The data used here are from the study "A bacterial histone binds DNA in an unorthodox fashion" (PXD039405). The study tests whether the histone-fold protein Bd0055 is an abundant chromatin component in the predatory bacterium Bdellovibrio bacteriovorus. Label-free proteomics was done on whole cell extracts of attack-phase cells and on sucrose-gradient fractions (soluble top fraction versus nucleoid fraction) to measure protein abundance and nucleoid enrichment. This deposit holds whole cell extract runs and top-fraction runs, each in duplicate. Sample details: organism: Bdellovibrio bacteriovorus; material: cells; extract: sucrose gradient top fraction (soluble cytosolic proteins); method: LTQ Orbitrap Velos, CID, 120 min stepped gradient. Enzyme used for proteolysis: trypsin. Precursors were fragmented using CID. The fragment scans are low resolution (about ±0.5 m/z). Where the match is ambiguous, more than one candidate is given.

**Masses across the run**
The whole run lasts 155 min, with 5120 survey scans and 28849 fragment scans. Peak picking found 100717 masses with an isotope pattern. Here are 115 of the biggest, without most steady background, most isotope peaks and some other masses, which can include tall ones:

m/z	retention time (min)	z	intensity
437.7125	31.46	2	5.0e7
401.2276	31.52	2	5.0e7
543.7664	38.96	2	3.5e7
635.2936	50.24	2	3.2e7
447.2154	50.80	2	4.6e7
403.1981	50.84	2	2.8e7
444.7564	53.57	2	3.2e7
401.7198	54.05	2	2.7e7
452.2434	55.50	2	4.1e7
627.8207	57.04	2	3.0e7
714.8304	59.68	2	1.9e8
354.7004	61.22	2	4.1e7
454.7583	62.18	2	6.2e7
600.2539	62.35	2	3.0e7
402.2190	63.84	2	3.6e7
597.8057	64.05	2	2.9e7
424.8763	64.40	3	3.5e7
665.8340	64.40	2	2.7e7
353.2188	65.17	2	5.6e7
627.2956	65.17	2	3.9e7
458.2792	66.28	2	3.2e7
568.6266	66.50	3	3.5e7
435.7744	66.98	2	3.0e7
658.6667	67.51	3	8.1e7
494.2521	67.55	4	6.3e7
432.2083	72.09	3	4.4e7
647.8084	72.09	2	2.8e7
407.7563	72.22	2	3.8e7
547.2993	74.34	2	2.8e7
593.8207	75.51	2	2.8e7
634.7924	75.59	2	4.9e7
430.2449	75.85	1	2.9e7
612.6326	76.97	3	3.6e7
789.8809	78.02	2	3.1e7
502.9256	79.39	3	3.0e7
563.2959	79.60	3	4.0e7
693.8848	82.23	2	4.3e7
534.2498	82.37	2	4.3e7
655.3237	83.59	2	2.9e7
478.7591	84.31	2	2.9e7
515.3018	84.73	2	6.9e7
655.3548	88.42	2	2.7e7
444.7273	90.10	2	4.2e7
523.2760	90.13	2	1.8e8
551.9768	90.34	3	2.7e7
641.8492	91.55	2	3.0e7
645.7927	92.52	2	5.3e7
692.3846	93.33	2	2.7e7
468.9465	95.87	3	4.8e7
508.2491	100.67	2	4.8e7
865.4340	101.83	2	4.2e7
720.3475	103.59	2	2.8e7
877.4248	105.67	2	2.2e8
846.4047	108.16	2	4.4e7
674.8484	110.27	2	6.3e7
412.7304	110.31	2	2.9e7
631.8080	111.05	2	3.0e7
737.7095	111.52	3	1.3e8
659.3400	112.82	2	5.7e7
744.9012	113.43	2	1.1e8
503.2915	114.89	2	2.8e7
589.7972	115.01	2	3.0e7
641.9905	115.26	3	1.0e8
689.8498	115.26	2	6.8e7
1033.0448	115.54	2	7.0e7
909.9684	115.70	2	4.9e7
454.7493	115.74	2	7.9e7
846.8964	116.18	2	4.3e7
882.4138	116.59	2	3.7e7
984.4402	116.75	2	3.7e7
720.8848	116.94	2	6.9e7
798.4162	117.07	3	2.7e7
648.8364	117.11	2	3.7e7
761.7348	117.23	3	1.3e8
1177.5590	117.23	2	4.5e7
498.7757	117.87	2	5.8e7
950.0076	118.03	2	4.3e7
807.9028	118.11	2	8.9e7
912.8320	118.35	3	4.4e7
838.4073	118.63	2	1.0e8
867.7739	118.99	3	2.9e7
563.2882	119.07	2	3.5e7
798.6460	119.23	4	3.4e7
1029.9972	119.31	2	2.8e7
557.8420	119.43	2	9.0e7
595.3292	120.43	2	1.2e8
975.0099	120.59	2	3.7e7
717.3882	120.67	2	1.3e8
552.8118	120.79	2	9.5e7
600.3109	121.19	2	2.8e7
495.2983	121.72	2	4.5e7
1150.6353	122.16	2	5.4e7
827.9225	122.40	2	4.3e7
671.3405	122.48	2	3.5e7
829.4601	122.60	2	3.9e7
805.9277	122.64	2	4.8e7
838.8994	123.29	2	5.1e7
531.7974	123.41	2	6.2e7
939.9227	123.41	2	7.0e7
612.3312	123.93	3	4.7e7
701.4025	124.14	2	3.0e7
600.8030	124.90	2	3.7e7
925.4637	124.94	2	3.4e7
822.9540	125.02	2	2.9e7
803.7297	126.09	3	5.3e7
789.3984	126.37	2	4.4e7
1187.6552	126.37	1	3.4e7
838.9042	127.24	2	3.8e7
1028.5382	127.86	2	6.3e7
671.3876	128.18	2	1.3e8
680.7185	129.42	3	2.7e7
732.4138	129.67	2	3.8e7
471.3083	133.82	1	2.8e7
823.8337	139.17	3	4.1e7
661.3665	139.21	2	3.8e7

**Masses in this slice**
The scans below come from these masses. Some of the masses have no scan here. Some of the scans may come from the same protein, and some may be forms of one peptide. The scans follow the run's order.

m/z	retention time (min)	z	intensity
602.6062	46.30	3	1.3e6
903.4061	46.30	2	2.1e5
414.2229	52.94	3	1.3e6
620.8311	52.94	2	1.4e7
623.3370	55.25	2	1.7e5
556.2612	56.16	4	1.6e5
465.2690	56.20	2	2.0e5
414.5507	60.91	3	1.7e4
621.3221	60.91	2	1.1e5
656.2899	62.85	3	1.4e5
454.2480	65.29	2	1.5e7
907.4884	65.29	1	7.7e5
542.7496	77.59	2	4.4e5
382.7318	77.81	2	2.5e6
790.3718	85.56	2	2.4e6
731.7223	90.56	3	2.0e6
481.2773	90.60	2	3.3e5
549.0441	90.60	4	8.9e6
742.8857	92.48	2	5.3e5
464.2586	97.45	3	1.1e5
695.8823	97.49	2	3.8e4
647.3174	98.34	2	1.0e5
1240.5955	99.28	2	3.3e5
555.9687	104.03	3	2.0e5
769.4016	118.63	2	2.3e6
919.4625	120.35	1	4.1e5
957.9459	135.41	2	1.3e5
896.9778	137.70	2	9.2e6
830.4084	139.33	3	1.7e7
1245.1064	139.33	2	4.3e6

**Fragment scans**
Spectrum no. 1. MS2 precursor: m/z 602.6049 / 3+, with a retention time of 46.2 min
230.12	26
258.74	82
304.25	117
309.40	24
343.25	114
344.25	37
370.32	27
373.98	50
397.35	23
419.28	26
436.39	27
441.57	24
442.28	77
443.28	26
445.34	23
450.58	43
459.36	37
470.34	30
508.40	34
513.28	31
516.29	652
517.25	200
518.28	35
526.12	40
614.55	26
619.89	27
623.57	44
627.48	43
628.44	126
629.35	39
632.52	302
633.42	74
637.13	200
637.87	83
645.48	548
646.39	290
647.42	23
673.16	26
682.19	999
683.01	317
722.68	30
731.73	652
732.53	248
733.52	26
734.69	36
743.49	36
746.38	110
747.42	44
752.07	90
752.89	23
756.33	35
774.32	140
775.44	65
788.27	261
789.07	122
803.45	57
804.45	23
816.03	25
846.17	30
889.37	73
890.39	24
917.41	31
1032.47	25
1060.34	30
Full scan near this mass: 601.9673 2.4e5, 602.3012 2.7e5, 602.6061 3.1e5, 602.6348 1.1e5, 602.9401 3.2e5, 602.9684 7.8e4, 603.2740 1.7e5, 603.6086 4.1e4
Putative peptide: VRNQFTGNDEEPDER, probability 99%
Source protein: Serine protein kinase (prkA, Q6MR70)
Fragment annotation:
230.12	26	?
258.74	82	y4 2+
304.25	117	y2
309.40	24	?
343.25	114	?
344.25	37	?
370.32	27	b3
373.98	50	?
397.35	23	?
419.28	26	y3
436.39	27	?
441.57	24	?
442.28	77	?
443.28	26	?
445.34	23	y7 2+
450.58	43	?
459.36	37	b8 2+
470.34	30	a4
508.40	34	?
513.28	31	?
516.29	652	y4
517.25	200	y4 isotope
518.28	35	?
526.12	40	?
614.55	26	?
619.89	27	?
623.57	44	?
627.48	43	?
628.44	126	b5-NH3 or y5-NH3
629.35	39	?
632.52	302	?
633.42	74	?
637.13	200	b11-H2O 2+ or b11-NH3 2+
637.87	83	?
645.48	548	b5 or y5
646.39	290	?
647.42	23	?
673.16	26	?
682.19	999	?
683.01	317	?
722.68	30	?
731.73	652	?
732.53	248	?
733.52	26	?
734.69	36	?
743.49	36	?
746.38	110	b6
747.42	44	b6 isotope
752.07	90	b13 2+
752.89	23	?
756.33	35	y6-H2O
774.32	140	y6
775.44	65	y6 isotope
788.27	261	?
789.07	122	?
803.45	57	b7
804.45	23	b7 isotope
816.03	25	?
846.17	30	?
889.37	73	y7
890.39	24	y7 isotope
917.41	31	b8
1032.47	25	b9
1060.34	30	?

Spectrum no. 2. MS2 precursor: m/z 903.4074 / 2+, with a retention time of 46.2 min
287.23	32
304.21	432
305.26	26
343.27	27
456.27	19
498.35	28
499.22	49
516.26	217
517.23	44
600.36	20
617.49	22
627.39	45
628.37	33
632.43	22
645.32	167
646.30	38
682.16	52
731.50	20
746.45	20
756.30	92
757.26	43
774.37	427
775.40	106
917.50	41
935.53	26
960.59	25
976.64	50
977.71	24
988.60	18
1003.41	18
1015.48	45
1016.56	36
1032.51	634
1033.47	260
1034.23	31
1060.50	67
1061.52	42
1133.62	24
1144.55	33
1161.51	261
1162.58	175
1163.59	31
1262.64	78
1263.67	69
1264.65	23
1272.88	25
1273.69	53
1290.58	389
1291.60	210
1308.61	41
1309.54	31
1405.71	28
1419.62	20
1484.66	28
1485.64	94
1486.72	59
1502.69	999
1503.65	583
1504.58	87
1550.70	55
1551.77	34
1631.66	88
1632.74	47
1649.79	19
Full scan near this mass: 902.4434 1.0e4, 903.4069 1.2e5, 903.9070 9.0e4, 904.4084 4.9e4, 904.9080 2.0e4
The same neutral mass as scan 1, at another charge and at about the same time. Recurring here: that scan's b6, b8, b9, y2, y4 and y6.
Putative peptide: VRNQFTGNDEEPDER, probability 99%
Source protein: Serine protein kinase (prkA, Q6MR70)
Fragment annotation:
287.23	32	y2-NH3
304.21	432	y2
305.26	26	?
343.27	27	?
456.27	19	?
498.35	28	b4
499.22	49	y4-NH3
516.26	217	y4
517.23	44	y4 isotope
600.36	20	?
617.49	22	a5
627.39	45	?
628.37	33	?
632.43	22	?
645.32	167	y5 or b5
646.30	38	?
682.16	52	?
731.50	20	?
746.45	20	b6
756.30	92	y6-H2O
757.26	43	?
774.37	427	y6
775.40	106	y6 isotope
917.50	41	b8
935.53	26	?
960.59	25	?
976.64	50	?
977.71	24	?
988.60	18	?
1003.41	18	y8
1015.48	45	b9-NH3
1016.56	36	b9-NH3 isotope
1032.51	634	b9
1033.47	260	b9 isotope
1034.23	31	?
1060.50	67	y9
1061.52	42	y9 isotope
1133.62	24	a10
1144.55	33	?
1161.51	261	y10
1162.58	175	y10 isotope
1163.59	31	?
1262.64	78	a11
1263.67	69	?
1264.65	23	?
1272.88	25	?
1273.69	53	b11-NH3
1290.58	389	b11
1291.60	210	b11 isotope
1308.61	41	y11
1309.54	31	y11 isotope
1405.71	28	?
1419.62	20	y12-NH3
1484.66	28	b13-H2O
1485.64	94	b13-NH3
1486.72	59	b13-NH3 isotope
1502.69	999	b13
1503.65	583	b13 isotope
1504.58	87	?
1550.70	55	y13
1551.77	34	y13 isotope
1631.66	88	b14
1632.74	47	b14 isotope
1649.79	19	?

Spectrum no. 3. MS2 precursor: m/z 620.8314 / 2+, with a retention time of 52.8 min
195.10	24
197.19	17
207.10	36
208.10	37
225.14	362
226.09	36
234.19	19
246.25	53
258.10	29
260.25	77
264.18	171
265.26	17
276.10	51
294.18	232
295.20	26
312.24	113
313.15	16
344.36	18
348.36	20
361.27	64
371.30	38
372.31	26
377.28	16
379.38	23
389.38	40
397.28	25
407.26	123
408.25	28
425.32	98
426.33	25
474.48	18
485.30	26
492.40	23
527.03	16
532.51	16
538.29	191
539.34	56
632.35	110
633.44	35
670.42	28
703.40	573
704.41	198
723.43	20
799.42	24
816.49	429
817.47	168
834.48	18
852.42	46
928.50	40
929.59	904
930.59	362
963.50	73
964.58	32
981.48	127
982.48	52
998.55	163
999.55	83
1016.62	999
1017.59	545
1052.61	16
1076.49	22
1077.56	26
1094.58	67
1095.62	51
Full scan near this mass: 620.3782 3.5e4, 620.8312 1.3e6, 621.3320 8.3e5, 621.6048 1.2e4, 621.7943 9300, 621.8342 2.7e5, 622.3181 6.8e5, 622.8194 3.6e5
Putative peptide: SHSLIANEELK, probability 99%
Source protein: Serine protein kinase (prkA, Q6MR70)
Fragment annotation:
195.10	24	?
197.19	17	a2
207.10	36	b2-H2O
208.10	37	b2-NH3
225.14	362	b2
226.09	36	?
234.19	19	?
246.25	53	?
258.10	29	?
260.25	77	y2
264.18	171	?
265.26	17	?
276.10	51	?
294.18	232	b3-H2O
295.20	26	?
312.24	113	b3
313.15	16	?
344.36	18	?
348.36	20	?
361.27	64	?
371.30	38	y3-H2O
372.31	26	?
377.28	16	?
379.38	23	?
389.38	40	y3
397.28	25	a4
407.26	123	b4-H2O
408.25	28	?
425.32	98	b4
426.33	25	b4 isotope
474.48	18	?
485.30	26	?
492.40	23	?
527.03	16	?
532.51	16	?
538.29	191	b5
539.34	56	b5 isotope
632.35	110	y5
633.44	35	y5 isotope
670.42	28	?
703.40	573	y6
704.41	198	y6 isotope
723.43	20	b7
799.42	24	y7-NH3
816.49	429	y7
817.47	168	y7 isotope
834.48	18	b8-H2O
852.42	46	b8
928.50	40	?
929.59	904	y8
930.59	362	y8 isotope
963.50	73	b9-H2O
964.58	32	?
981.48	127	b9
982.48	52	b9 isotope
998.55	163	y9-H2O
999.55	83	?
1016.62	999	y9
1017.59	545	y9 isotope
1052.61	16	?
1076.49	22	b10-H2O
1077.56	26	b10-NH3
1094.58	67	b10
1095.62	51	b10 isotope

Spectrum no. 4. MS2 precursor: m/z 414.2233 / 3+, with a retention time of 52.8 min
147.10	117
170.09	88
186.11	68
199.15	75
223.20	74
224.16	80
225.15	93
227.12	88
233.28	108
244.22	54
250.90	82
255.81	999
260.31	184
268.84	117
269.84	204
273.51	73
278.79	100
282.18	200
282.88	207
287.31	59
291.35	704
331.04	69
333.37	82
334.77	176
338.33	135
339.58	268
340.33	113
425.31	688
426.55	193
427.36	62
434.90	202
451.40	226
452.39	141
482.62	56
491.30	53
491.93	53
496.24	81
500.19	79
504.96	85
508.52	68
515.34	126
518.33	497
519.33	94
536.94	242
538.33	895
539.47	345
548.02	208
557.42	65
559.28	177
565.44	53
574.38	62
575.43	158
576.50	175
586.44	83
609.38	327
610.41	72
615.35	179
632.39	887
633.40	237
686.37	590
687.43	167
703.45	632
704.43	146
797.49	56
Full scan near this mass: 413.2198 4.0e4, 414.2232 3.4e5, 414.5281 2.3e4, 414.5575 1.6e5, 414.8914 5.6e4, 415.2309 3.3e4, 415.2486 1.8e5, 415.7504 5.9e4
The same neutral mass as scan 3, at another charge and at about the same time. The peaks in common include that scan's b2, b4, b5, y2, y5 and y6.
Putative peptide: SHSLIANEELK, probability 99%
Source protein: Serine protein kinase (prkA, Q6MR70)
Fragment annotation:
147.10	117	y1
170.09	88	?
186.11	68	?
199.15	75	?
223.20	74	?
224.16	80	?
225.15	93	b2
227.12	88	?
233.28	108	?
244.22	54	?
250.90	82	?
255.81	999	?
260.31	184	y2
268.84	117	?
269.84	204	b5 2+
273.51	73	?
278.79	100	?
282.18	200	?
282.88	207	?
287.31	59	?
291.35	704	?
331.04	69	?
333.37	82	?
334.77	176	?
338.33	135	?
339.58	268	?
340.33	113	?
425.31	688	b4
426.55	193	?
427.36	62	?
434.90	202	?
451.40	226	?
452.39	141	?
482.62	56	?
491.30	53	b9 2+
491.93	53	?
496.24	81	?
500.19	79	?
504.96	85	?
508.52	68	?
515.34	126	?
518.33	497	y4
519.33	94	y4 isotope
536.94	242	?
538.33	895	b5
539.47	345	b5 isotope
548.02	208	b10 2+
557.42	65	?
559.28	177	?
565.44	53	?
574.38	62	?
575.43	158	?
576.50	175	?
586.44	83	?
609.38	327	b6
610.41	72	b6 isotope
615.35	179	y5-NH3
632.39	887	y5
633.40	237	y5 isotope
686.37	590	?
687.43	167	?
703.45	632	y6
704.43	146	y6 isotope
797.49	56	?

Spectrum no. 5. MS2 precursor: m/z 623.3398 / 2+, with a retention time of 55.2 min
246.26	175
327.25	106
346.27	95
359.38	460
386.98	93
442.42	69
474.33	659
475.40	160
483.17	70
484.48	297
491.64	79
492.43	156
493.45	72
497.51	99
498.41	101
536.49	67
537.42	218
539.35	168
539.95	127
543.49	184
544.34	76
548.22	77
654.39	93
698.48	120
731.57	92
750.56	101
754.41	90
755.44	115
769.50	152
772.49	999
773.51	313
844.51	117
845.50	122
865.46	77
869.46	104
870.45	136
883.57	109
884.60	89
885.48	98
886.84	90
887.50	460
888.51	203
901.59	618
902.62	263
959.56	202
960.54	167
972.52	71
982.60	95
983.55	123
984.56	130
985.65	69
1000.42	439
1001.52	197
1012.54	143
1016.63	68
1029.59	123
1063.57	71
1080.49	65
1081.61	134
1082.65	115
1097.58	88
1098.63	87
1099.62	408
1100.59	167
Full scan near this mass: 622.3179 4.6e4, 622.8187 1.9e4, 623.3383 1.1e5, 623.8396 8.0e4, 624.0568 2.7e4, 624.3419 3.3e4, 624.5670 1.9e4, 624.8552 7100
Putative peptide: DTQEK[Carbamidomethyl]IDIVK, probability 70%
Source protein: Serine protein kinase (prkA, Q6MR70), if the peptide is right
Fragment annotation:
246.26	175	y2
327.25	106	b3-H2O
346.27	95	?
359.38	460	y3
386.98	93	y6 2+ or b6 2+
442.42	69	y7-H2O 2+
474.33	659	y4
475.40	160	y4 isotope
483.17	70	?
484.48	297	?
491.64	79	?
492.43	156	?
493.45	72	?
497.51	99	?
498.41	101	?
536.49	67	?
537.42	218	?
539.35	168	?
539.95	127	?
543.49	184	?
544.34	76	?
548.22	77	?
654.39	93	?
698.48	120	?
731.57	92	?
750.56	101	?
754.41	90	b6-H2O
755.44	115	b6-NH3
769.50	152	?
772.49	999	y6
773.51	313	y6 isotope
844.51	117	?
845.50	122	?
865.46	77	?
869.46	104	b7-H2O
870.45	136	b7-NH3
883.57	109	y7-H2O
884.60	89	?
885.48	98	?
886.84	90	?
887.50	460	b7
888.51	203	b7 isotope
901.59	618	y7
902.62	263	y7 isotope
959.56	202	?
960.54	167	?
972.52	71	a8
982.60	95	b8-H2O
983.55	123	b8-NH3
984.56	130	?
985.65	69	?
1000.42	439	b8
1001.52	197	b8 isotope
1012.54	143	?
1016.63	68	?
1029.59	123	y8
1063.57	71	?
1080.49	65	?
1081.61	134	b9-H2O
1082.65	115	b9-H2O isotope
1097.58	88	?
1098.63	87	?
1099.62	408	b9
1100.59	167	b9 isotope

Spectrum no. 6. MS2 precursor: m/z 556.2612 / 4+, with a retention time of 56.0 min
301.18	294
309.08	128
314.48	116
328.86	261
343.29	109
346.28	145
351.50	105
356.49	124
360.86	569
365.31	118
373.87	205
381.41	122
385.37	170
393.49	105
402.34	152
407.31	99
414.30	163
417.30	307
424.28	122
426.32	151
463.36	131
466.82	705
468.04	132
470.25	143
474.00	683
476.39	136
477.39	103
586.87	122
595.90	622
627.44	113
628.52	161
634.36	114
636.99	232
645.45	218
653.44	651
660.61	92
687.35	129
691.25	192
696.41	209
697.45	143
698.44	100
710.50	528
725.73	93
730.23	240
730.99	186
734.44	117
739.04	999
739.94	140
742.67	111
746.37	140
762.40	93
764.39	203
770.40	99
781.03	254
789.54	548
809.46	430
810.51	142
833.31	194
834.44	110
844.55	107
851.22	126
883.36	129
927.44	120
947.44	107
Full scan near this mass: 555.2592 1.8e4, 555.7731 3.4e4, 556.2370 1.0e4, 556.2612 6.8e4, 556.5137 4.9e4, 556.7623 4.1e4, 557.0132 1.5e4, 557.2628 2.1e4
Relative to scan 1, this peptide measures about 416.22 Da heavier. The peaks in common include scan 1's b6. Shifted by that mass, divided by the ion's charge: that scan's y4 2+ to 466.82 (y7 2+ here), y7 2+ to 653.44 (y10 2+ here).
Putative peptide: VRNQFTGNDEEPDERLM[Oxidation]R, probability 90%
Source protein: Serine protein kinase (prkA, Q6MR70)
Fragment annotation:
301.18	294	?
309.08	128	?
314.48	116	?
328.86	261	?
343.29	109	?
346.28	145	?
351.50	105	?
356.49	124	?
360.86	569	y5 2+
365.31	118	?
373.87	205	b6 2+
381.41	122	?
385.37	170	?
393.49	105	?
402.34	152	b7 2+
407.31	99	?
414.30	163	?
417.30	307	y3-H2O
424.28	122	?
426.32	151	?
463.36	131	?
466.82	705	y7 2+
468.04	132	?
470.25	143	?
474.00	683	y11 3+
476.39	136	?
477.39	103	?
586.87	122	?
595.90	622	y9 2+
627.44	113	?
628.52	161	?
634.36	114	?
636.99	232	?
645.45	218	b5
653.44	651	y10 2+
660.61	92	?
687.35	129	?
691.25	192	?
696.41	209	?
697.45	143	?
698.44	100	?
710.50	528	y11 2+
725.73	93	?
730.23	240	?
730.99	186	?
734.44	117	?
739.04	999	y12 2+
739.94	140	?
742.67	111	?
746.37	140	b6
762.40	93	?
764.39	203	?
770.40	99	?
781.03	254	?
789.54	548	y13 2+
809.46	430	?
810.51	142	?
833.31	194	?
834.44	110	?
844.55	107	?
851.22	126	?
883.36	129	?
927.44	120	?
947.44	107	?

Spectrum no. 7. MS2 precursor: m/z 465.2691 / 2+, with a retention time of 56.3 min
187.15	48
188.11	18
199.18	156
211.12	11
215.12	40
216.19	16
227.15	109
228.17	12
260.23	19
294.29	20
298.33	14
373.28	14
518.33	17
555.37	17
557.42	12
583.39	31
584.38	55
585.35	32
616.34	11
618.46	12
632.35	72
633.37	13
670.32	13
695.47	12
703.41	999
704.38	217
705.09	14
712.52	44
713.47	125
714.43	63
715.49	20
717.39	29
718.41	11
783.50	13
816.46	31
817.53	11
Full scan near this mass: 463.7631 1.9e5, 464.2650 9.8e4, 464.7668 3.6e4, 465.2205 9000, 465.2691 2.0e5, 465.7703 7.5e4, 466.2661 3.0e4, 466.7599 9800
Compared with scan 4, the neutral mass is about 311.12 Da lighter. Shared peaks include that scan's y5 and y6. Moved by the same mass: scan 4's b5 to 227.15 (b2 here).
Putative peptide: LIANEELK, probability 99%
Source protein: Serine protein kinase (prkA, Q6MR70)
Fragment annotation:
187.15	48	?
188.11	18	?
199.18	156	a2
211.12	11	?
215.12	40	?
216.19	16	?
227.15	109	b2
228.17	12	?
260.23	19	?
294.29	20	?
298.33	14	?
373.28	14	?
518.33	17	?
555.37	17	?
557.42	12	?
583.39	31	?
584.38	55	?
585.35	32	?
616.34	11	?
618.46	12	?
632.35	72	y5
633.37	13	y5 isotope
670.32	13	?
695.47	12	?
703.41	999	y6
704.38	217	y6 isotope
705.09	14	?
712.52	44	?
713.47	125	?
714.43	63	?
715.49	20	?
717.39	29	?
718.41	11	?
783.50	13	?
816.46	31	y7
817.53	11	y7 isotope

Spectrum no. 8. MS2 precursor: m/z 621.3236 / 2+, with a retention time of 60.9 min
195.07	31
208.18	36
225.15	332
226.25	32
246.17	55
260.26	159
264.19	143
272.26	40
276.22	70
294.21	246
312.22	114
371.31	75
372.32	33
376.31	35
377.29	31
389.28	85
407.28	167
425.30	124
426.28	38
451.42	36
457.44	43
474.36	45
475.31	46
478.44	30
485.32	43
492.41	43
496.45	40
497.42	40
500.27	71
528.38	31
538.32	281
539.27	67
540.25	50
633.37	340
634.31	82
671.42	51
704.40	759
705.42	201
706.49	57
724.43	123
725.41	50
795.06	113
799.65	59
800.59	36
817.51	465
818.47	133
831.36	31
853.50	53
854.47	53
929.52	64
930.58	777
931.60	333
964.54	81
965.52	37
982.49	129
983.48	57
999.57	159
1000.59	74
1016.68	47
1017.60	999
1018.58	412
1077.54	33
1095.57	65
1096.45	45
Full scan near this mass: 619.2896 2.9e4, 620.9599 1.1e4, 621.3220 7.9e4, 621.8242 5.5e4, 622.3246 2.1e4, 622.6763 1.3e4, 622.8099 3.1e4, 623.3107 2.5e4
Relative to scan 3, the neutral mass is about 0.98 Da heavier. The peaks in common include scan 3's b2, b3, b4, b5, y2 and y3.
Putative peptide: SHSLIAN[Deamidated]EELK, probability 99%
Source protein: Serine protein kinase (prkA, Q6MR70)
Fragment annotation:
195.07	31	?
208.18	36	?
225.15	332	b2
226.25	32	?
246.17	55	?
260.26	159	y2
264.19	143	?
272.26	40	?
276.22	70	?
294.21	246	b3-H2O
312.22	114	b3
371.31	75	y3-H2O
372.32	33	?
376.31	35	?
377.29	31	?
389.28	85	y3
407.28	167	b4-H2O
425.30	124	b4
426.28	38	b4 isotope
451.42	36	?
457.44	43	?
474.36	45	?
475.31	46	?
478.44	30	?
485.32	43	?
492.41	43	?
496.45	40	?
497.42	40	?
500.27	71	?
528.38	31	?
538.32	281	b5
539.27	67	b5 isotope
540.25	50	?
633.37	340	y5
634.31	82	y5 isotope
671.42	51	?
704.40	759	y6
705.42	201	y6 isotope
706.49	57	?
724.43	123	b7
725.41	50	b7 isotope
795.06	113	?
799.65	59	?
800.59	36	?
817.51	465	y7
818.47	133	y7 isotope
831.36	31	?
853.50	53	b8
854.47	53	?
929.52	64	?
930.58	777	y8
931.60	333	y8 isotope
964.54	81	b9-H2O
965.52	37	?
982.49	129	b9
983.48	57	b9 isotope
999.57	159	y9-H2O
1000.59	74	?
1016.68	47	?
1017.60	999	y9
1018.58	412	y9 isotope
1077.54	33	b10-H2O
1095.57	65	b10
1096.45	45	b10 isotope

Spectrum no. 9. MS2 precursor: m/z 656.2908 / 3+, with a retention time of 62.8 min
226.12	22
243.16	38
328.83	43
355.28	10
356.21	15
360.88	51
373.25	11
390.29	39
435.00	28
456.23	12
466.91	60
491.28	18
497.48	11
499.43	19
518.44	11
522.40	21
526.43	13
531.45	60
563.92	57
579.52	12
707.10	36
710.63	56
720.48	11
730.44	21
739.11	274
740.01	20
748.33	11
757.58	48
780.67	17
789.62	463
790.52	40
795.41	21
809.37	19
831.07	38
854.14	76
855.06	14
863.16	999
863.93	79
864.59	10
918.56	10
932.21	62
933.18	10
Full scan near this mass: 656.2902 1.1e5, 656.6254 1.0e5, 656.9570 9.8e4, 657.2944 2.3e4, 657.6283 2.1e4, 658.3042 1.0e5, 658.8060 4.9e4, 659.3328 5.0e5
Relative to scan 6, this peptide measures about 255.17 Da lighter. Recurring here: that scan's y5 2+, y7 2+, y12 2+ and y13 2+. Shifted by that mass: scan 6's b5 to 390.29 (b3 here).
Putative peptide: NQFTGNDEEPDERLM[Oxidation]R, probability 99%
Source protein: Serine protein kinase (prkA, Q6MR70)
Fragment annotation:
226.12	22	b2-NH3
243.16	38	b2
328.83	43	?
355.28	10	?
356.21	15	?
360.88	51	y5 2+
373.25	11	?
390.29	39	b3
435.00	28	y3
456.23	12	?
466.91	60	y7 2+
491.28	18	?
497.48	11	?
499.43	19	?
518.44	11	?
522.40	21	?
526.43	13	?
531.45	60	y8 2+
563.92	57	?
579.52	12	?
707.10	36	?
710.63	56	?
720.48	11	?
730.44	21	?
739.11	274	y12 2+
740.01	20	?
748.33	11	?
757.58	48	?
780.67	17	?
789.62	463	y13 2+
790.52	40	?
795.41	21	?
809.37	19	?
831.07	38	?
854.14	76	?
855.06	14	?
863.16	999	y14 2+
863.93	79	?
864.59	10	?
918.56	10	?
932.21	62	y7
933.18	10	y7 isotope

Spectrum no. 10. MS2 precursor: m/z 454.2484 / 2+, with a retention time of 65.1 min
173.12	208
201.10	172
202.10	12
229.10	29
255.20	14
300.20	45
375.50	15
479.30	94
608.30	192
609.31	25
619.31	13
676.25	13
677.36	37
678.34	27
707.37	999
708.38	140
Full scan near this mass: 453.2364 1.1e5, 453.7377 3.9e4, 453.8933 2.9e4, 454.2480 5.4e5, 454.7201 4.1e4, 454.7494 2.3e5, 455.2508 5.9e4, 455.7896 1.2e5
Putative peptide: SIVEANFK, probability 90%
Source protein: Small ribosomal subunit protein uS13 (rpsM, Q6MJ33)
Fragment annotation:
173.12	208	a2
201.10	172	b2
202.10	12	?
229.10	29	?
255.20	14	?
300.20	45	b3
375.50	15	?
479.30	94	y4
608.30	192	y5
609.31	25	y5 isotope
619.31	13	?
676.25	13	?
677.36	37	?
678.34	27	?
707.37	999	y6
708.38	140	y6 isotope

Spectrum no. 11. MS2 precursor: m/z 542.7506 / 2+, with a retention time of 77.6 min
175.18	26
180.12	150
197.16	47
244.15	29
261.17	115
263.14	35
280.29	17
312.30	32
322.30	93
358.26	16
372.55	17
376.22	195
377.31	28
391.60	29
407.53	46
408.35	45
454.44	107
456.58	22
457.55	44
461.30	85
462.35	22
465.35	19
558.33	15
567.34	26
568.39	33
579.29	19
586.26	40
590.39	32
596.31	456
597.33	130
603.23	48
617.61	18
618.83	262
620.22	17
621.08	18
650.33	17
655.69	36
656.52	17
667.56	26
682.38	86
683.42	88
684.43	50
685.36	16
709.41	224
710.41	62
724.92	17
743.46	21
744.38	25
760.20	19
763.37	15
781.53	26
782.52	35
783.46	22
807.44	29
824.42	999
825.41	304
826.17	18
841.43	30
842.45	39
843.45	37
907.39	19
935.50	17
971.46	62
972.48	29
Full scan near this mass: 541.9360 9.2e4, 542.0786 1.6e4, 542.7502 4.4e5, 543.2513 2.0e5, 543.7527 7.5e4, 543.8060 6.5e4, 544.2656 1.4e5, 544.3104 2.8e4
Putative peptide: LM[Oxidation]DLNC[Carbamidomethyl]FR, probability 99%
Source protein: Small ribosomal subunit protein uS13 (rpsM, Q6MJ33)
Fragment annotation:
175.18	26	y1
180.12	150	?
197.16	47	?
244.15	29	?
261.17	115	b2
263.14	35	?
280.29	17	?
312.30	32	?
322.30	93	y2
358.26	16	?
372.55	17	?
376.22	195	b3
377.31	28	b3 isotope
391.60	29	?
407.53	46	?
408.35	45	?
454.44	107	?
456.58	22	?
457.55	44	?
461.30	85	a4
462.35	22	?
465.35	19	?
558.33	15	?
567.34	26	?
568.39	33	?
579.29	19	?
586.26	40	b5-NH3
590.39	32	?
596.31	456	y4
597.33	130	y4 isotope
603.23	48	b5
617.61	18	?
618.83	262	?
620.22	17	?
621.08	18	?
650.33	17	?
655.69	36	?
656.52	17	?
667.56	26	?
682.38	86	?
683.42	88	?
684.43	50	?
685.36	16	?
709.41	224	y5
710.41	62	y5 isotope
724.92	17	?
743.46	21	?
744.38	25	?
760.20	19	?
763.37	15	b6
781.53	26	?
782.52	35	?
783.46	22	?
807.44	29	y6-NH3
824.42	999	y6
825.41	304	y6 isotope
826.17	18	?
841.43	30	?
842.45	39	?
843.45	37	?
907.39	19	?
935.50	17	?
971.46	62	y7
972.48	29	y7 isotope

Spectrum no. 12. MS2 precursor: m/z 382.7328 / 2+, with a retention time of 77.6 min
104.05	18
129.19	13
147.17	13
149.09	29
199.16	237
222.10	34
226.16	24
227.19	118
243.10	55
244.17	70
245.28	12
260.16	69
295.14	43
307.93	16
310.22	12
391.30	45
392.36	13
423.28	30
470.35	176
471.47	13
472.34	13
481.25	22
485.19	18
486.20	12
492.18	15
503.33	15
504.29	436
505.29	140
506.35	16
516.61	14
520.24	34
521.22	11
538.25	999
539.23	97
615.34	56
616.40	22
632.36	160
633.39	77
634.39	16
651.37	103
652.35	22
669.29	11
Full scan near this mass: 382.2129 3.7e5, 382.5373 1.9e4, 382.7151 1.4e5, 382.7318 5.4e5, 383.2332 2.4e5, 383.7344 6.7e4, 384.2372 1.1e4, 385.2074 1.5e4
Putative peptide: unknown

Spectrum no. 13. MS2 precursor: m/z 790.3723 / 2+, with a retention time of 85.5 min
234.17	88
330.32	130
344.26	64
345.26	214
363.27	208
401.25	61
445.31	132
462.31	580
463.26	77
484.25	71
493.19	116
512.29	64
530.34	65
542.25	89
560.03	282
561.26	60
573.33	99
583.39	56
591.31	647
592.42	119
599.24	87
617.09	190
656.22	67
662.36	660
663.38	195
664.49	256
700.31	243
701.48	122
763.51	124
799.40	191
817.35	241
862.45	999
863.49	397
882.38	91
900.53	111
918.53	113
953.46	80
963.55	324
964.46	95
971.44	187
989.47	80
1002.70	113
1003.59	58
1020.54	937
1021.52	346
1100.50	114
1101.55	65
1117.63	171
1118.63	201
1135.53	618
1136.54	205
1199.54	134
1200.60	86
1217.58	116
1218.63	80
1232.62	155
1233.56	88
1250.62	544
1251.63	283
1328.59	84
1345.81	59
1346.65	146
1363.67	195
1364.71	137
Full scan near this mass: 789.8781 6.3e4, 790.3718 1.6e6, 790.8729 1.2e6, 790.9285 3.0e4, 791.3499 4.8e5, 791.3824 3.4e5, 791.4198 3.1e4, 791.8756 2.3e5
Putative peptide: no peptide assigned

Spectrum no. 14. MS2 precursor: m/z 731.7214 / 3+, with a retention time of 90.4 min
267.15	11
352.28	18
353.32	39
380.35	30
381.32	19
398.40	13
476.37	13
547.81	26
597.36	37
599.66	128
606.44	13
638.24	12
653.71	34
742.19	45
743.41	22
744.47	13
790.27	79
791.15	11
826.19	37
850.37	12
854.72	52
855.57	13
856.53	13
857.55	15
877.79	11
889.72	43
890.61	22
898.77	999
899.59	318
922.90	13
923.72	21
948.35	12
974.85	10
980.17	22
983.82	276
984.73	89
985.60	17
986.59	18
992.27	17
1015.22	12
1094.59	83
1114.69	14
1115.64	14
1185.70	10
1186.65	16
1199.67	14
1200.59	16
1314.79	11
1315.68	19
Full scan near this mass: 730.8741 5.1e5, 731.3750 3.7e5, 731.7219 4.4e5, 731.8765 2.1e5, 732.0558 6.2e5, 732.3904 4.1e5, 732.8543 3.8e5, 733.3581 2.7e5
Putative peptide: QVGIPSELRTEGLTDEHIAK, probability 90%
Source protein: Small ribosomal subunit protein uS13 (rpsM, Q6MJ33)
Fragment annotation:
267.15	11	?
352.28	18	?
353.32	39	?
380.35	30	b4-H2O
381.32	19	?
398.40	13	?
476.37	13	?
547.81	26	y10-H2O 2+
597.36	37	y5
599.66	128	y16 3+
606.44	13	?
638.24	12	?
653.71	34	?
742.19	45	y13 2+
743.41	22	?
744.47	13	?
790.27	79	?
791.15	11	?
826.19	37	?
850.37	12	?
854.72	52	b16-H2O 2+
855.57	13	?
856.53	13	?
857.55	15	?
877.79	11	?
889.72	43	y16-H2O 2+
890.61	22	?
898.77	999	y16 2+
899.59	318	?
922.90	13	?
923.72	21	?
948.35	12	?
974.85	10	?
980.17	22	?
983.82	276	y18 2+
984.73	89	?
985.60	17	?
986.59	18	?
992.27	17	?
1015.22	12	?
1094.59	83	y10-H2O
1114.69	14	?
1115.64	14	?
1185.70	10	?
1186.65	16	?
1199.67	14	?
1200.59	16	?
1314.79	11	?
1315.68	19	?

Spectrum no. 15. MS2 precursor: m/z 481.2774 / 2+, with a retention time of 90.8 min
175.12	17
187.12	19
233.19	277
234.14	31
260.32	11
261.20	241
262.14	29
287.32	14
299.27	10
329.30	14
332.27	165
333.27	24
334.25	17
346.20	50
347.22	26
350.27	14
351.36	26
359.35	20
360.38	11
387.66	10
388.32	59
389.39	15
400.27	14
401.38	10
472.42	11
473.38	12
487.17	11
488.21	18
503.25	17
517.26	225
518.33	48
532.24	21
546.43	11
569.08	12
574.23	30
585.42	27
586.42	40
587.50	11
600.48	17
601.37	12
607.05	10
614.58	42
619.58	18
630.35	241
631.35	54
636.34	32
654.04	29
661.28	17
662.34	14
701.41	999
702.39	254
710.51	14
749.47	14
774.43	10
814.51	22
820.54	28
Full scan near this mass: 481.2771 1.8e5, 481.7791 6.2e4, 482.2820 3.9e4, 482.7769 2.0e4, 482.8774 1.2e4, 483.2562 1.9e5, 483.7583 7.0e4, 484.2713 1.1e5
Putative peptide: FLALENVR, probability 90% / EMKKLANK, probability 5%
The fragments do not clearly separate these candidates.
Fragment annotation for the leading candidate:
175.12	17	?
187.12	19	?
233.19	277	a2
234.14	31	?
260.32	11	?
261.20	241	b2
262.14	29	?
287.32	14	?
299.27	10	?
329.30	14	?
332.27	165	b3
333.27	24	?
334.25	17	?
346.20	50	?
347.22	26	?
350.27	14	?
351.36	26	y6 2+
359.35	20	?
360.38	11	?
387.66	10	?
388.32	59	y3
389.39	15	y3 isotope
400.27	14	?
401.38	10	?
472.42	11	?
473.38	12	?
487.17	11	?
488.21	18	?
503.25	17	?
517.26	225	y4
518.33	48	y4 isotope
532.24	21	?
546.43	11	?
569.08	12	?
574.23	30	b5
585.42	27	?
586.42	40	?
587.50	11	?
600.48	17	?
601.37	12	?
607.05	10	?
614.58	42	?
619.58	18	?
630.35	241	y5
631.35	54	y5 isotope
636.34	32	?
654.04	29	?
661.28	17	?
662.34	14	?
701.41	999	y6
702.39	254	y6 isotope
710.51	14	?
749.47	14	?
774.43	10	?
814.51	22	y7
820.54	28	?

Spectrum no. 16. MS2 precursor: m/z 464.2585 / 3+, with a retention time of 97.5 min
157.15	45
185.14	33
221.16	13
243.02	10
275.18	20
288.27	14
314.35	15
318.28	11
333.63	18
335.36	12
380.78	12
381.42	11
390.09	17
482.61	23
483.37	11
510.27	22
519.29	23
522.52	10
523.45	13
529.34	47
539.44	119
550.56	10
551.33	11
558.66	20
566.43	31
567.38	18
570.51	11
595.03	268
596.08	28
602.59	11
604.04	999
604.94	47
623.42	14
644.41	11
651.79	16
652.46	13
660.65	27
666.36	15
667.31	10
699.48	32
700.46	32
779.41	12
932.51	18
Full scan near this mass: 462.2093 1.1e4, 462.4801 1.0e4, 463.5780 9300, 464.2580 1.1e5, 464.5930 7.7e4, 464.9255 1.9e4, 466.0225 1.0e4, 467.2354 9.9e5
Putative peptide: AIELK[Carbamidomethyl]LFEDQK, probability 90%
Source protein: Serine protein kinase (prkA, Q6MR70)
Fragment annotation:
157.15	45	a2
185.14	33	b2
221.16	13	?
243.02	10	?
275.18	20	?
288.27	14	?
314.35	15	?
318.28	11	?
333.63	18	?
335.36	12	?
380.78	12	?
381.42	11	?
390.09	17	?
482.61	23	y7 2+
483.37	11	?
510.27	22	?
519.29	23	y4
522.52	10	?
523.45	13	?
529.34	47	?
539.44	119	y8 2+
550.56	10	?
551.33	11	?
558.66	20	?
566.43	31	?
567.38	18	?
570.51	11	?
595.03	268	y9-H2O 2+
596.08	28	?
602.59	11	?
604.04	999	y9 2+
604.94	47	?
623.42	14	?
644.41	11	?
651.79	16	?
652.46	13	?
660.65	27	y10 2+
666.36	15	y5
667.31	10	?
699.48	32	?
700.46	32	?
779.41	12	?
932.51	18	?

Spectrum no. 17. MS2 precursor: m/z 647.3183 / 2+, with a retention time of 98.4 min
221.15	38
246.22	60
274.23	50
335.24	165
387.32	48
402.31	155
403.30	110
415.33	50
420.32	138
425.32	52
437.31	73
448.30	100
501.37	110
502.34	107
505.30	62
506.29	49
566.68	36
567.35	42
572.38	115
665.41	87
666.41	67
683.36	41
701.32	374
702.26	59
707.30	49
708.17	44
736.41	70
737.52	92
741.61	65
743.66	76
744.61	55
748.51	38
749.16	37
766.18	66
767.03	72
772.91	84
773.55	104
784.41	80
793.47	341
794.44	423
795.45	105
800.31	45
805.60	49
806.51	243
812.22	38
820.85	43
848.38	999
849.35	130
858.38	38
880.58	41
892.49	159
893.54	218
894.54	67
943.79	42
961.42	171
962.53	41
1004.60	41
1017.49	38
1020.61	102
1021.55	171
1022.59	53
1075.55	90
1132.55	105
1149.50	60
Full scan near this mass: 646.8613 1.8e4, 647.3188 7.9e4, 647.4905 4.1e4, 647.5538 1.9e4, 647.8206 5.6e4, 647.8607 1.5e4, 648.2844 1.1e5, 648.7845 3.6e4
Putative peptide: C[Carbamidomethyl]LQVGAEVFDR, probability 99%
Source protein: Predicted Zn-dependent protease (Bd0700, Q6MPY8)
Fragment annotation:
221.15	38	?
246.22	60	a2
274.23	50	b2
335.24	165	?
387.32	48	?
402.31	155	b3
403.30	110	?
415.33	50	?
420.32	138	y3-NH3
425.32	52	?
437.31	73	y3
448.30	100	?
501.37	110	b4
502.34	107	?
505.30	62	?
506.29	49	?
566.68	36	?
567.35	42	y10 2+
572.38	115	?
665.41	87	y5
666.41	67	?
683.36	41	?
701.32	374	?
702.26	59	?
707.30	49	?
708.17	44	?
736.41	70	y6
737.52	92	?
741.61	65	?
743.66	76	?
744.61	55	?
748.51	38	?
749.16	37	?
766.18	66	?
767.03	72	?
772.91	84	?
773.55	104	?
784.41	80	?
793.47	341	y7
794.44	423	?
795.45	105	?
800.31	45	?
805.60	49	?
806.51	243	?
812.22	38	?
820.85	43	?
848.38	999	?
849.35	130	?
858.38	38	?
880.58	41	?
892.49	159	y8
893.54	218	?
894.54	67	?
943.79	42	?
961.42	171	?
962.53	41	?
1004.60	41	b9
1017.49	38	?
1020.61	102	y9
1021.55	171	?
1022.59	53	?
1075.55	90	?
1132.55	105	?
1149.50	60	?

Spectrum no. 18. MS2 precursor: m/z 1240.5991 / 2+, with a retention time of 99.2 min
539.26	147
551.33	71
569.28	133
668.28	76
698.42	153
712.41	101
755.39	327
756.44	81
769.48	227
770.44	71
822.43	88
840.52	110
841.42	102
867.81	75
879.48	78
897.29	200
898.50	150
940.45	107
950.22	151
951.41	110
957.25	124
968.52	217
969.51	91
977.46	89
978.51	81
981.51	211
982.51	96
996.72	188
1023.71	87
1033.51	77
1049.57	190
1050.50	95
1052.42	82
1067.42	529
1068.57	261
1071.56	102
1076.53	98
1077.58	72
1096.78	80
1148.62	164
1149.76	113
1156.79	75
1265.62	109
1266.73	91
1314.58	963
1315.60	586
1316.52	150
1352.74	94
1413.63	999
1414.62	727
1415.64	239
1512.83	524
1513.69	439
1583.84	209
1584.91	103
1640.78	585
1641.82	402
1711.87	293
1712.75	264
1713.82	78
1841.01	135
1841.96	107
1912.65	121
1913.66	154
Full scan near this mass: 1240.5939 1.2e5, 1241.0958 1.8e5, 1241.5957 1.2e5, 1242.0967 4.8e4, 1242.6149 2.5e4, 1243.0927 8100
Putative peptide: AQEPVLEAEEAETDKKSYWEK, probability 85%
Source protein: Uncharacterized protein (B9G79_16385, A0A1Z3NC27)
Fragment annotation:
539.26	147	?
551.33	71	?
569.28	133	?
668.28	76	?
698.42	153	?
712.41	101	y5
755.39	327	?
756.44	81	?
769.48	227	?
770.44	71	?
822.43	88	?
840.52	110	y6
841.42	102	?
867.81	75	?
879.48	78	?
897.29	200	?
898.50	150	?
940.45	107	?
950.22	151	?
951.41	110	?
957.25	124	?
968.52	217	y7
969.51	91	y7 isotope
977.46	89	?
978.51	81	?
981.51	211	?
982.51	96	?
996.72	188	?
1023.71	87	?
1033.51	77	?
1049.57	190	?
1050.50	95	?
1052.42	82	?
1067.42	529	?
1068.57	261	?
1071.56	102	?
1076.53	98	y18 2+
1077.58	72	?
1096.78	80	?
1148.62	164	?
1149.76	113	?
1156.79	75	?
1265.62	109	?
1266.73	91	?
1314.58	963	?
1315.60	586	?
1316.52	150	?
1352.74	94	?
1413.63	999	?
1414.62	727	?
1415.64	239	?
1512.83	524	b14
1513.69	439	y12
1583.84	209	?
1584.91	103	?
1640.78	585	b15
1641.82	402	b15 isotope
1711.87	293	?
1712.75	264	?
1713.82	78	?
1841.01	135	?
1841.96	107	?
1912.65	121	?
1913.66	154	?

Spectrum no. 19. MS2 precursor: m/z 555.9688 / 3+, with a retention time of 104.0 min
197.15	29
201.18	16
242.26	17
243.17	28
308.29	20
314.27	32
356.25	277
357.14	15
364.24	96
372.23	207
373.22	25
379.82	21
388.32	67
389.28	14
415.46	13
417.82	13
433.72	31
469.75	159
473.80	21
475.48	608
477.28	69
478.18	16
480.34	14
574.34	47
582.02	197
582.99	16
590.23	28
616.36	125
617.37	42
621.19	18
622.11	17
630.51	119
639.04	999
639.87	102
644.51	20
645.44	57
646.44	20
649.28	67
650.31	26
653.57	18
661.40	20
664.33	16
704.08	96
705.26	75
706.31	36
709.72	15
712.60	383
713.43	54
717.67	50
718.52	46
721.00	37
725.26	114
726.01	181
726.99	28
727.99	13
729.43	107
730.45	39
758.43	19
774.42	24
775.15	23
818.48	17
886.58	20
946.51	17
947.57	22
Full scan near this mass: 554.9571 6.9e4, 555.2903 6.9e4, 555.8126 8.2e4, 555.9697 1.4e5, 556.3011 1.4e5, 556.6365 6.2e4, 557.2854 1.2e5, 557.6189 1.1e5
Putative peptide: EIM[Oxidation]NYIGALALEGKK, probability 99%
Source protein: Serine protein kinase (prkA, Q6MR70)
Fragment annotation:
197.15	29	?
201.18	16	?
242.26	17	?
243.17	28	b2
308.29	20	?
314.27	32	?
356.25	277	?
357.14	15	?
364.24	96	?
372.23	207	b3-H2O
373.22	25	b3-H2O isotope
379.82	21	y7 2+
388.32	67	?
389.28	14	?
415.46	13	?
417.82	13	?
433.72	31	?
469.75	159	?
473.80	21	?
475.48	608	y13 3+
477.28	69	?
478.18	16	?
480.34	14	?
574.34	47	y5
582.02	197	y11 2+
582.99	16	?
590.23	28	?
616.36	125	?
617.37	42	?
621.19	18	?
622.11	17	?
630.51	119	?
639.04	999	y12 2+
639.87	102	?
644.51	20	?
645.44	57	y6
646.44	20	y6 isotope
649.28	67	b5-H2O
650.31	26	?
653.57	18	?
661.40	20	?
664.33	16	?
704.08	96	?
705.26	75	?
706.31	36	?
709.72	15	?
712.60	383	y13 2+
713.43	54	?
717.67	50	?
718.52	46	?
721.00	37	?
725.26	114	?
726.01	181	?
726.99	28	?
727.99	13	?
729.43	107	?
730.45	39	?
758.43	19	?
774.42	24	?
775.15	23	?
818.48	17	?
886.58	20	?
946.51	17	?
947.57	22	?

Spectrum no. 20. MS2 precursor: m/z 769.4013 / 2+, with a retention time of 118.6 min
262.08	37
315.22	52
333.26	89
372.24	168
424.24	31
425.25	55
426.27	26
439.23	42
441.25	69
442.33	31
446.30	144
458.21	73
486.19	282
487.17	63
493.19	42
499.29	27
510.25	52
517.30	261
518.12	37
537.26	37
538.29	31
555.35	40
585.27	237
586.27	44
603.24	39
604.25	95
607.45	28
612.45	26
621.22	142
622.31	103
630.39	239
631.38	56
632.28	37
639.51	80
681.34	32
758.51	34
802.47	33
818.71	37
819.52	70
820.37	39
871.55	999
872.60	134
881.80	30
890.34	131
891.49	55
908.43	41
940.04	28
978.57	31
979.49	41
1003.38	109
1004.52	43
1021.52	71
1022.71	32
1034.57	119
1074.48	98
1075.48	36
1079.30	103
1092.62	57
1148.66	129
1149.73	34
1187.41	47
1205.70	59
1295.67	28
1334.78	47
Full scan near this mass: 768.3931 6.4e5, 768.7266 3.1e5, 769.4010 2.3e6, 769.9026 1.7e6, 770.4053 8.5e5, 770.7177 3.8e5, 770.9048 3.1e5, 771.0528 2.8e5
Putative peptide: EIM[Oxidation]NYIGALALEGK, probability 99%
Source protein: Serine protein kinase (prkA, Q6MR70)
Fragment annotation:
262.08	37	?
315.22	52	y3-H2O
333.26	89	y3
372.24	168	b3-H2O
424.24	31	?
425.25	55	?
426.27	26	?
439.23	42	?
441.25	69	?
442.33	31	?
446.30	144	y4
458.21	73	?
486.19	282	b4-H2O
487.17	63	?
493.19	42	?
499.29	27	y5-H2O
510.25	52	?
517.30	261	y5
518.12	37	y5 isotope
537.26	37	?
538.29	31	?
555.35	40	?
585.27	237	?
586.27	44	?
603.24	39	?
604.25	95	?
607.45	28	?
612.45	26	y6-H2O
621.22	142	?
622.31	103	?
630.39	239	y6
631.38	56	y6 isotope
632.28	37	?
639.51	80	?
681.34	32	?
758.51	34	y8
802.47	33	?
818.71	37	?
819.52	70	b7-H2O
820.37	39	?
871.55	999	y9
872.60	134	y9 isotope
881.80	30	?
890.34	131	b8-H2O
891.49	55	?
908.43	41	b8
940.04	28	?
978.57	31	?
979.49	41	?
1003.38	109	b9-H2O
1004.52	43	?
1021.52	71	b9
1022.71	32	b9 isotope
1034.57	119	y10
1074.48	98	b10-H2O
1075.48	36	?
1079.30	103	?
1092.62	57	b10
1148.66	129	y11
1149.73	34	y11 isotope
1187.41	47	?
1205.70	59	b11
1295.67	28	y12
1334.78	47	b12

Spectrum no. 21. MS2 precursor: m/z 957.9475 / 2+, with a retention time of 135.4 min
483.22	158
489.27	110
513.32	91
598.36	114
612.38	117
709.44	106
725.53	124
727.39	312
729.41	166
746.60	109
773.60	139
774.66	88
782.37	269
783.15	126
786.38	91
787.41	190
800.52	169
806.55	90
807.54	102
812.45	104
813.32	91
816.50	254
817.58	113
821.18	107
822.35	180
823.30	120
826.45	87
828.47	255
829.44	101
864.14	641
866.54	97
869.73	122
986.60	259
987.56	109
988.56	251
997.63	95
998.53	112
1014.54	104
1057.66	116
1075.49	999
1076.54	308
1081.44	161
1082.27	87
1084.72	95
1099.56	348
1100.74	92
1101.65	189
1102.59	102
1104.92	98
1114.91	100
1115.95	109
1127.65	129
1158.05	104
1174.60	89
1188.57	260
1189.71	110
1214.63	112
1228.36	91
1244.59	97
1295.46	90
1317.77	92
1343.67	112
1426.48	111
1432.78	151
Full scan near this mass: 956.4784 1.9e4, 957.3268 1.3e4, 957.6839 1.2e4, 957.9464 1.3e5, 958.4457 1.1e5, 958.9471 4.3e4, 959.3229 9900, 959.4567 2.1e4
Putative peptide: DFGYDEISATDVLHYVA, probability 99%
Source protein: Serine protein kinase (prkA, Q6MR70)
Fragment annotation:
483.22	158	b4
489.27	110	y4
513.32	91	?
598.36	114	b5
612.38	117	?
709.44	106	?
725.53	124	?
727.39	312	b6
729.41	166	?
746.60	109	?
773.60	139	?
774.66	88	?
782.37	269	?
783.15	126	?
786.38	91	?
787.41	190	?
800.52	169	?
806.55	90	?
807.54	102	?
812.45	104	a7
813.32	91	?
816.50	254	y7
817.58	113	y7 isotope
821.18	107	?
822.35	180	b7-H2O
823.30	120	b7-H2O isotope
826.45	87	?
828.47	255	?
829.44	101	?
864.14	641	b15 2+
866.54	97	?
869.73	122	?
986.60	259	?
987.56	109	?
988.56	251	y9
997.63	95	?
998.53	112	b9
1014.54	104	?
1057.66	116	?
1075.49	999	y10
1076.54	308	y10 isotope
1081.44	161	b10-H2O
1082.27	87	b10-H2O isotope
1084.72	95	?
1099.56	348	b10
1100.74	92	b10 isotope
1101.65	189	?
1102.59	102	?
1104.92	98	?
1114.91	100	?
1115.95	109	?
1127.65	129	?
1158.05	104	?
1174.60	89	?
1188.57	260	y11
1189.71	110	y11 isotope
1214.63	112	b11
1228.36	91	?
1244.59	97	?
1295.46	90	?
1317.77	92	y12
1343.67	112	?
1426.48	111	?
1432.78	151	y13

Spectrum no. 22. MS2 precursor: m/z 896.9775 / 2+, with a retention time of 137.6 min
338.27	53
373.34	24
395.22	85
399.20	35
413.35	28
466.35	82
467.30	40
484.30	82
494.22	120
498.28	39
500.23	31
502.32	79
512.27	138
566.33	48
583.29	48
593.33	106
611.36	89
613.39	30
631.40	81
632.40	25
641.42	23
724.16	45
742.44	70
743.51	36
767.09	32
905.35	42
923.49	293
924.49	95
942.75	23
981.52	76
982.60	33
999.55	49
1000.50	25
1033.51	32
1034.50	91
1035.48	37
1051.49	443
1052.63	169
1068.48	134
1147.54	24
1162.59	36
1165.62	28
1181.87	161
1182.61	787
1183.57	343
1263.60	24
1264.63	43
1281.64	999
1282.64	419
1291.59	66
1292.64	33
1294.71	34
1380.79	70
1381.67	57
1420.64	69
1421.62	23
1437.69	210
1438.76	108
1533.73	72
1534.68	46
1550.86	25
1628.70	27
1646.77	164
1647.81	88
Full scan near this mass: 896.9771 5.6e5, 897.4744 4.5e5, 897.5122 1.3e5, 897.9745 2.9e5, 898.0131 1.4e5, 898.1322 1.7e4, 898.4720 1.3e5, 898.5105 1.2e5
Putative peptide: ELLGVVMQEYEEIIK, probability 99%
Source protein: Serine protein kinase (prkA, Q6MR70)
Fragment annotation:
338.27	53	b3-H2O
373.34	24	y3
395.22	85	b4-H2O
399.20	35	?
413.35	28	b4
466.35	82	?
467.30	40	?
484.30	82	a5 or y4-H2O
494.22	120	b5-H2O
498.28	39	?
500.23	31	?
502.32	79	y4
512.27	138	b5
566.33	48	?
583.29	48	?
593.33	106	b6-H2O
611.36	89	b6
613.39	30	y5-H2O
631.40	81	y5
632.40	25	y5 isotope
641.42	23	y10 2+
724.16	45	?
742.44	70	b7
743.51	36	b7 isotope
767.09	32	?
905.35	42	y7-H2O
923.49	293	y7
924.49	95	y7 isotope
942.75	23	?
981.52	76	b9-H2O
982.60	33	?
999.55	49	b9
1000.50	25	b9 isotope
1033.51	32	y8-H2O
1034.50	91	y8-NH3
1035.48	37	y8-NH3 isotope
1051.49	443	y8
1052.63	169	y8 isotope
1068.48	134	?
1147.54	24	?
1162.59	36	b10
1165.62	28	y9-NH3
1181.87	161	?
1182.61	787	y9
1183.57	343	y9 isotope
1263.60	24	?
1264.63	43	y10-NH3
1281.64	999	y10
1282.64	419	y10 isotope
1291.59	66	b11
1292.64	33	b11 isotope
1294.71	34	?
1380.79	70	y11
1381.67	57	y11 isotope
1420.64	69	?
1421.62	23	?
1437.69	210	y12
1438.76	108	y12 isotope
1533.73	72	?
1534.68	46	?
1550.86	25	y13
1628.70	27	?
1646.77	164	b14
1647.81	88	b14 isotope

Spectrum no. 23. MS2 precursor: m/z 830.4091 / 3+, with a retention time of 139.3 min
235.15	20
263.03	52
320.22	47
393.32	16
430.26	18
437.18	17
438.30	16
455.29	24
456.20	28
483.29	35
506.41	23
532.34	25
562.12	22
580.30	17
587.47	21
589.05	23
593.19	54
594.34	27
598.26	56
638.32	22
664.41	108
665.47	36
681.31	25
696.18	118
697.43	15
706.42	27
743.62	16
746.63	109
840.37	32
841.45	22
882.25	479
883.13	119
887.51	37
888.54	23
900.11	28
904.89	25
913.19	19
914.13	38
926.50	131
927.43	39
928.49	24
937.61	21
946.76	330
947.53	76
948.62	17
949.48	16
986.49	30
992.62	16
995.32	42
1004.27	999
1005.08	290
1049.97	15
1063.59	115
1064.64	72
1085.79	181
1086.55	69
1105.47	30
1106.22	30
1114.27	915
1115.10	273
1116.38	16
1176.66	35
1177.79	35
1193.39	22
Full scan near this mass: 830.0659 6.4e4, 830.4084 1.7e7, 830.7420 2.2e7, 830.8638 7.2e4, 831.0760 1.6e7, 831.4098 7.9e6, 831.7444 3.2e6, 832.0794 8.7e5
Against scan 21, the neutral mass is about 574.33 Da heavier. The peaks in common include scan 21's b4 and b5. Shifted by that mass: scan 21's y4 to 1063.59 (y9 here).
Putative peptide: DFGYDEISATDVLHYVASIFAR, probability 99%
Source protein: Serine protein kinase (prkA, Q6MR70)
Fragment annotation:
235.15	20	a2
263.03	52	b2
320.22	47	b3
393.32	16	?
430.26	18	?
437.18	17	?
438.30	16	?
455.29	24	?
456.20	28	?
483.29	35	b4
506.41	23	y4
532.34	25	y9 2+
562.12	22	?
580.30	17	?
587.47	21	?
589.05	23	?
593.19	54	?
594.34	27	?
598.26	56	b5
638.32	22	y11 2+
664.41	108	y6
665.47	36	y6 isotope
681.31	25	?
696.18	118	y12 2+
697.43	15	?
706.42	27	?
743.62	16	?
746.63	109	y13 2+
840.37	32	b7
841.45	22	b7 isotope
882.25	479	y16 2+
883.13	119	?
887.51	37	?
888.54	23	?
900.11	28	?
904.89	25	?
913.19	19	?
914.13	38	?
926.50	131	y8
927.43	39	?
928.49	24	?
937.61	21	?
946.76	330	y17 2+
947.53	76	?
948.62	17	?
949.48	16	?
986.49	30	?
992.62	16	?
995.32	42	?
1004.27	999	y18 2+
1005.08	290	?
1049.97	15	?
1063.59	115	y9
1064.64	72	y9 isotope
1085.79	181	y19 2+
1086.55	69	?
1105.47	30	?
1106.22	30	?
1114.27	915	y20 2+
1115.10	273	?
1116.38	16	?
1176.66	35	y10
1177.79	35	?
1193.39	22	?

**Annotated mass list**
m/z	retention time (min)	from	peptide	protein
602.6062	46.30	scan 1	VRNQFTGNDEEPDER	prkA
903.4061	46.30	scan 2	VRNQFTGNDEEPDER	prkA
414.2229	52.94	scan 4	SHSLIANEELK	prkA
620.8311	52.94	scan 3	SHSLIANEELK	prkA
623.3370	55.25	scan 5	DTQEK[Carbamidomethyl]IDIVK (uncertain)	prkA, if the peptide is right
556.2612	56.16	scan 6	VRNQFTGNDEEPDERLM[Oxidation]R	prkA
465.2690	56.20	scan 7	LIANEELK	prkA
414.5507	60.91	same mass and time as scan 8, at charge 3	SHSLIAN[Deamidated]EELK	prkA
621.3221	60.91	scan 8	SHSLIAN[Deamidated]EELK	prkA
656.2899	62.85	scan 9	NQFTGNDEEPDERLM[Oxidation]R	prkA
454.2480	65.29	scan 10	SIVEANFK	rpsM
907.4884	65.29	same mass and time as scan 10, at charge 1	SIVEANFK	rpsM
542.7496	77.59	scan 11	LM[Oxidation]DLNC[Carbamidomethyl]FR	rpsM
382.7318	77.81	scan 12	not assigned	-
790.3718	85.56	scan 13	not assigned	-
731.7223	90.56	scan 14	QVGIPSELRTEGLTDEHIAK	rpsM
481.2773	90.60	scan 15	FLALENVR	-
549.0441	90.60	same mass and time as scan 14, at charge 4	QVGIPSELRTEGLTDEHIAK	rpsM
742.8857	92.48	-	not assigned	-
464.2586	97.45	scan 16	AIELK[Carbamidomethyl]LFEDQK	prkA
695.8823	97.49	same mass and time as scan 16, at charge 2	AIELK[Carbamidomethyl]LFEDQK	prkA
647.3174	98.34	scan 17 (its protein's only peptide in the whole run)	C[Carbamidomethyl]LQVGAEVFDR	Predicted Zn-dependent protease (Q6MPY8) (rests on one peptide)
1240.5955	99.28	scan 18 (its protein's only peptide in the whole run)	AQEPVLEAEEAETDKKSYWEK	Uncharacterized protein (A0A1Z3NC27) (rests on one peptide)
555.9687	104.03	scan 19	EIM[Oxidation]NYIGALALEGKK	prkA
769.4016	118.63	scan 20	EIM[Oxidation]NYIGALALEGK	prkA
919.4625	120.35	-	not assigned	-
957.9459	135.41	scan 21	DFGYDEISATDVLHYVA	prkA
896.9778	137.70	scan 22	ELLGVVMQEYEEIIK	prkA
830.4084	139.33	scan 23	DFGYDEISATDVLHYVASIFAR	prkA
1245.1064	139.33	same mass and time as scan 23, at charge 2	DFGYDEISATDVLHYVASIFAR	prkA

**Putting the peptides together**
- Scans 1, 2, 3, 4, 6, 7, 8, 9, 16, 19, 20, 21, 22 and 23: 11 peptides of Serine protein kinase (prkA, Q6MR70). These scans cover residues 498-508, 513-527, 561-578, 597-611, 623-633 and 664-685 of its 691 residues. Scan 5 may belong here too.
- Scans 10, 11 and 14: 3 peptides of Small ribosomal subunit protein uS13 (rpsM, Q6MJ33). These scans cover residues 36-55, 58-65 and 81-88 of its 124 residues.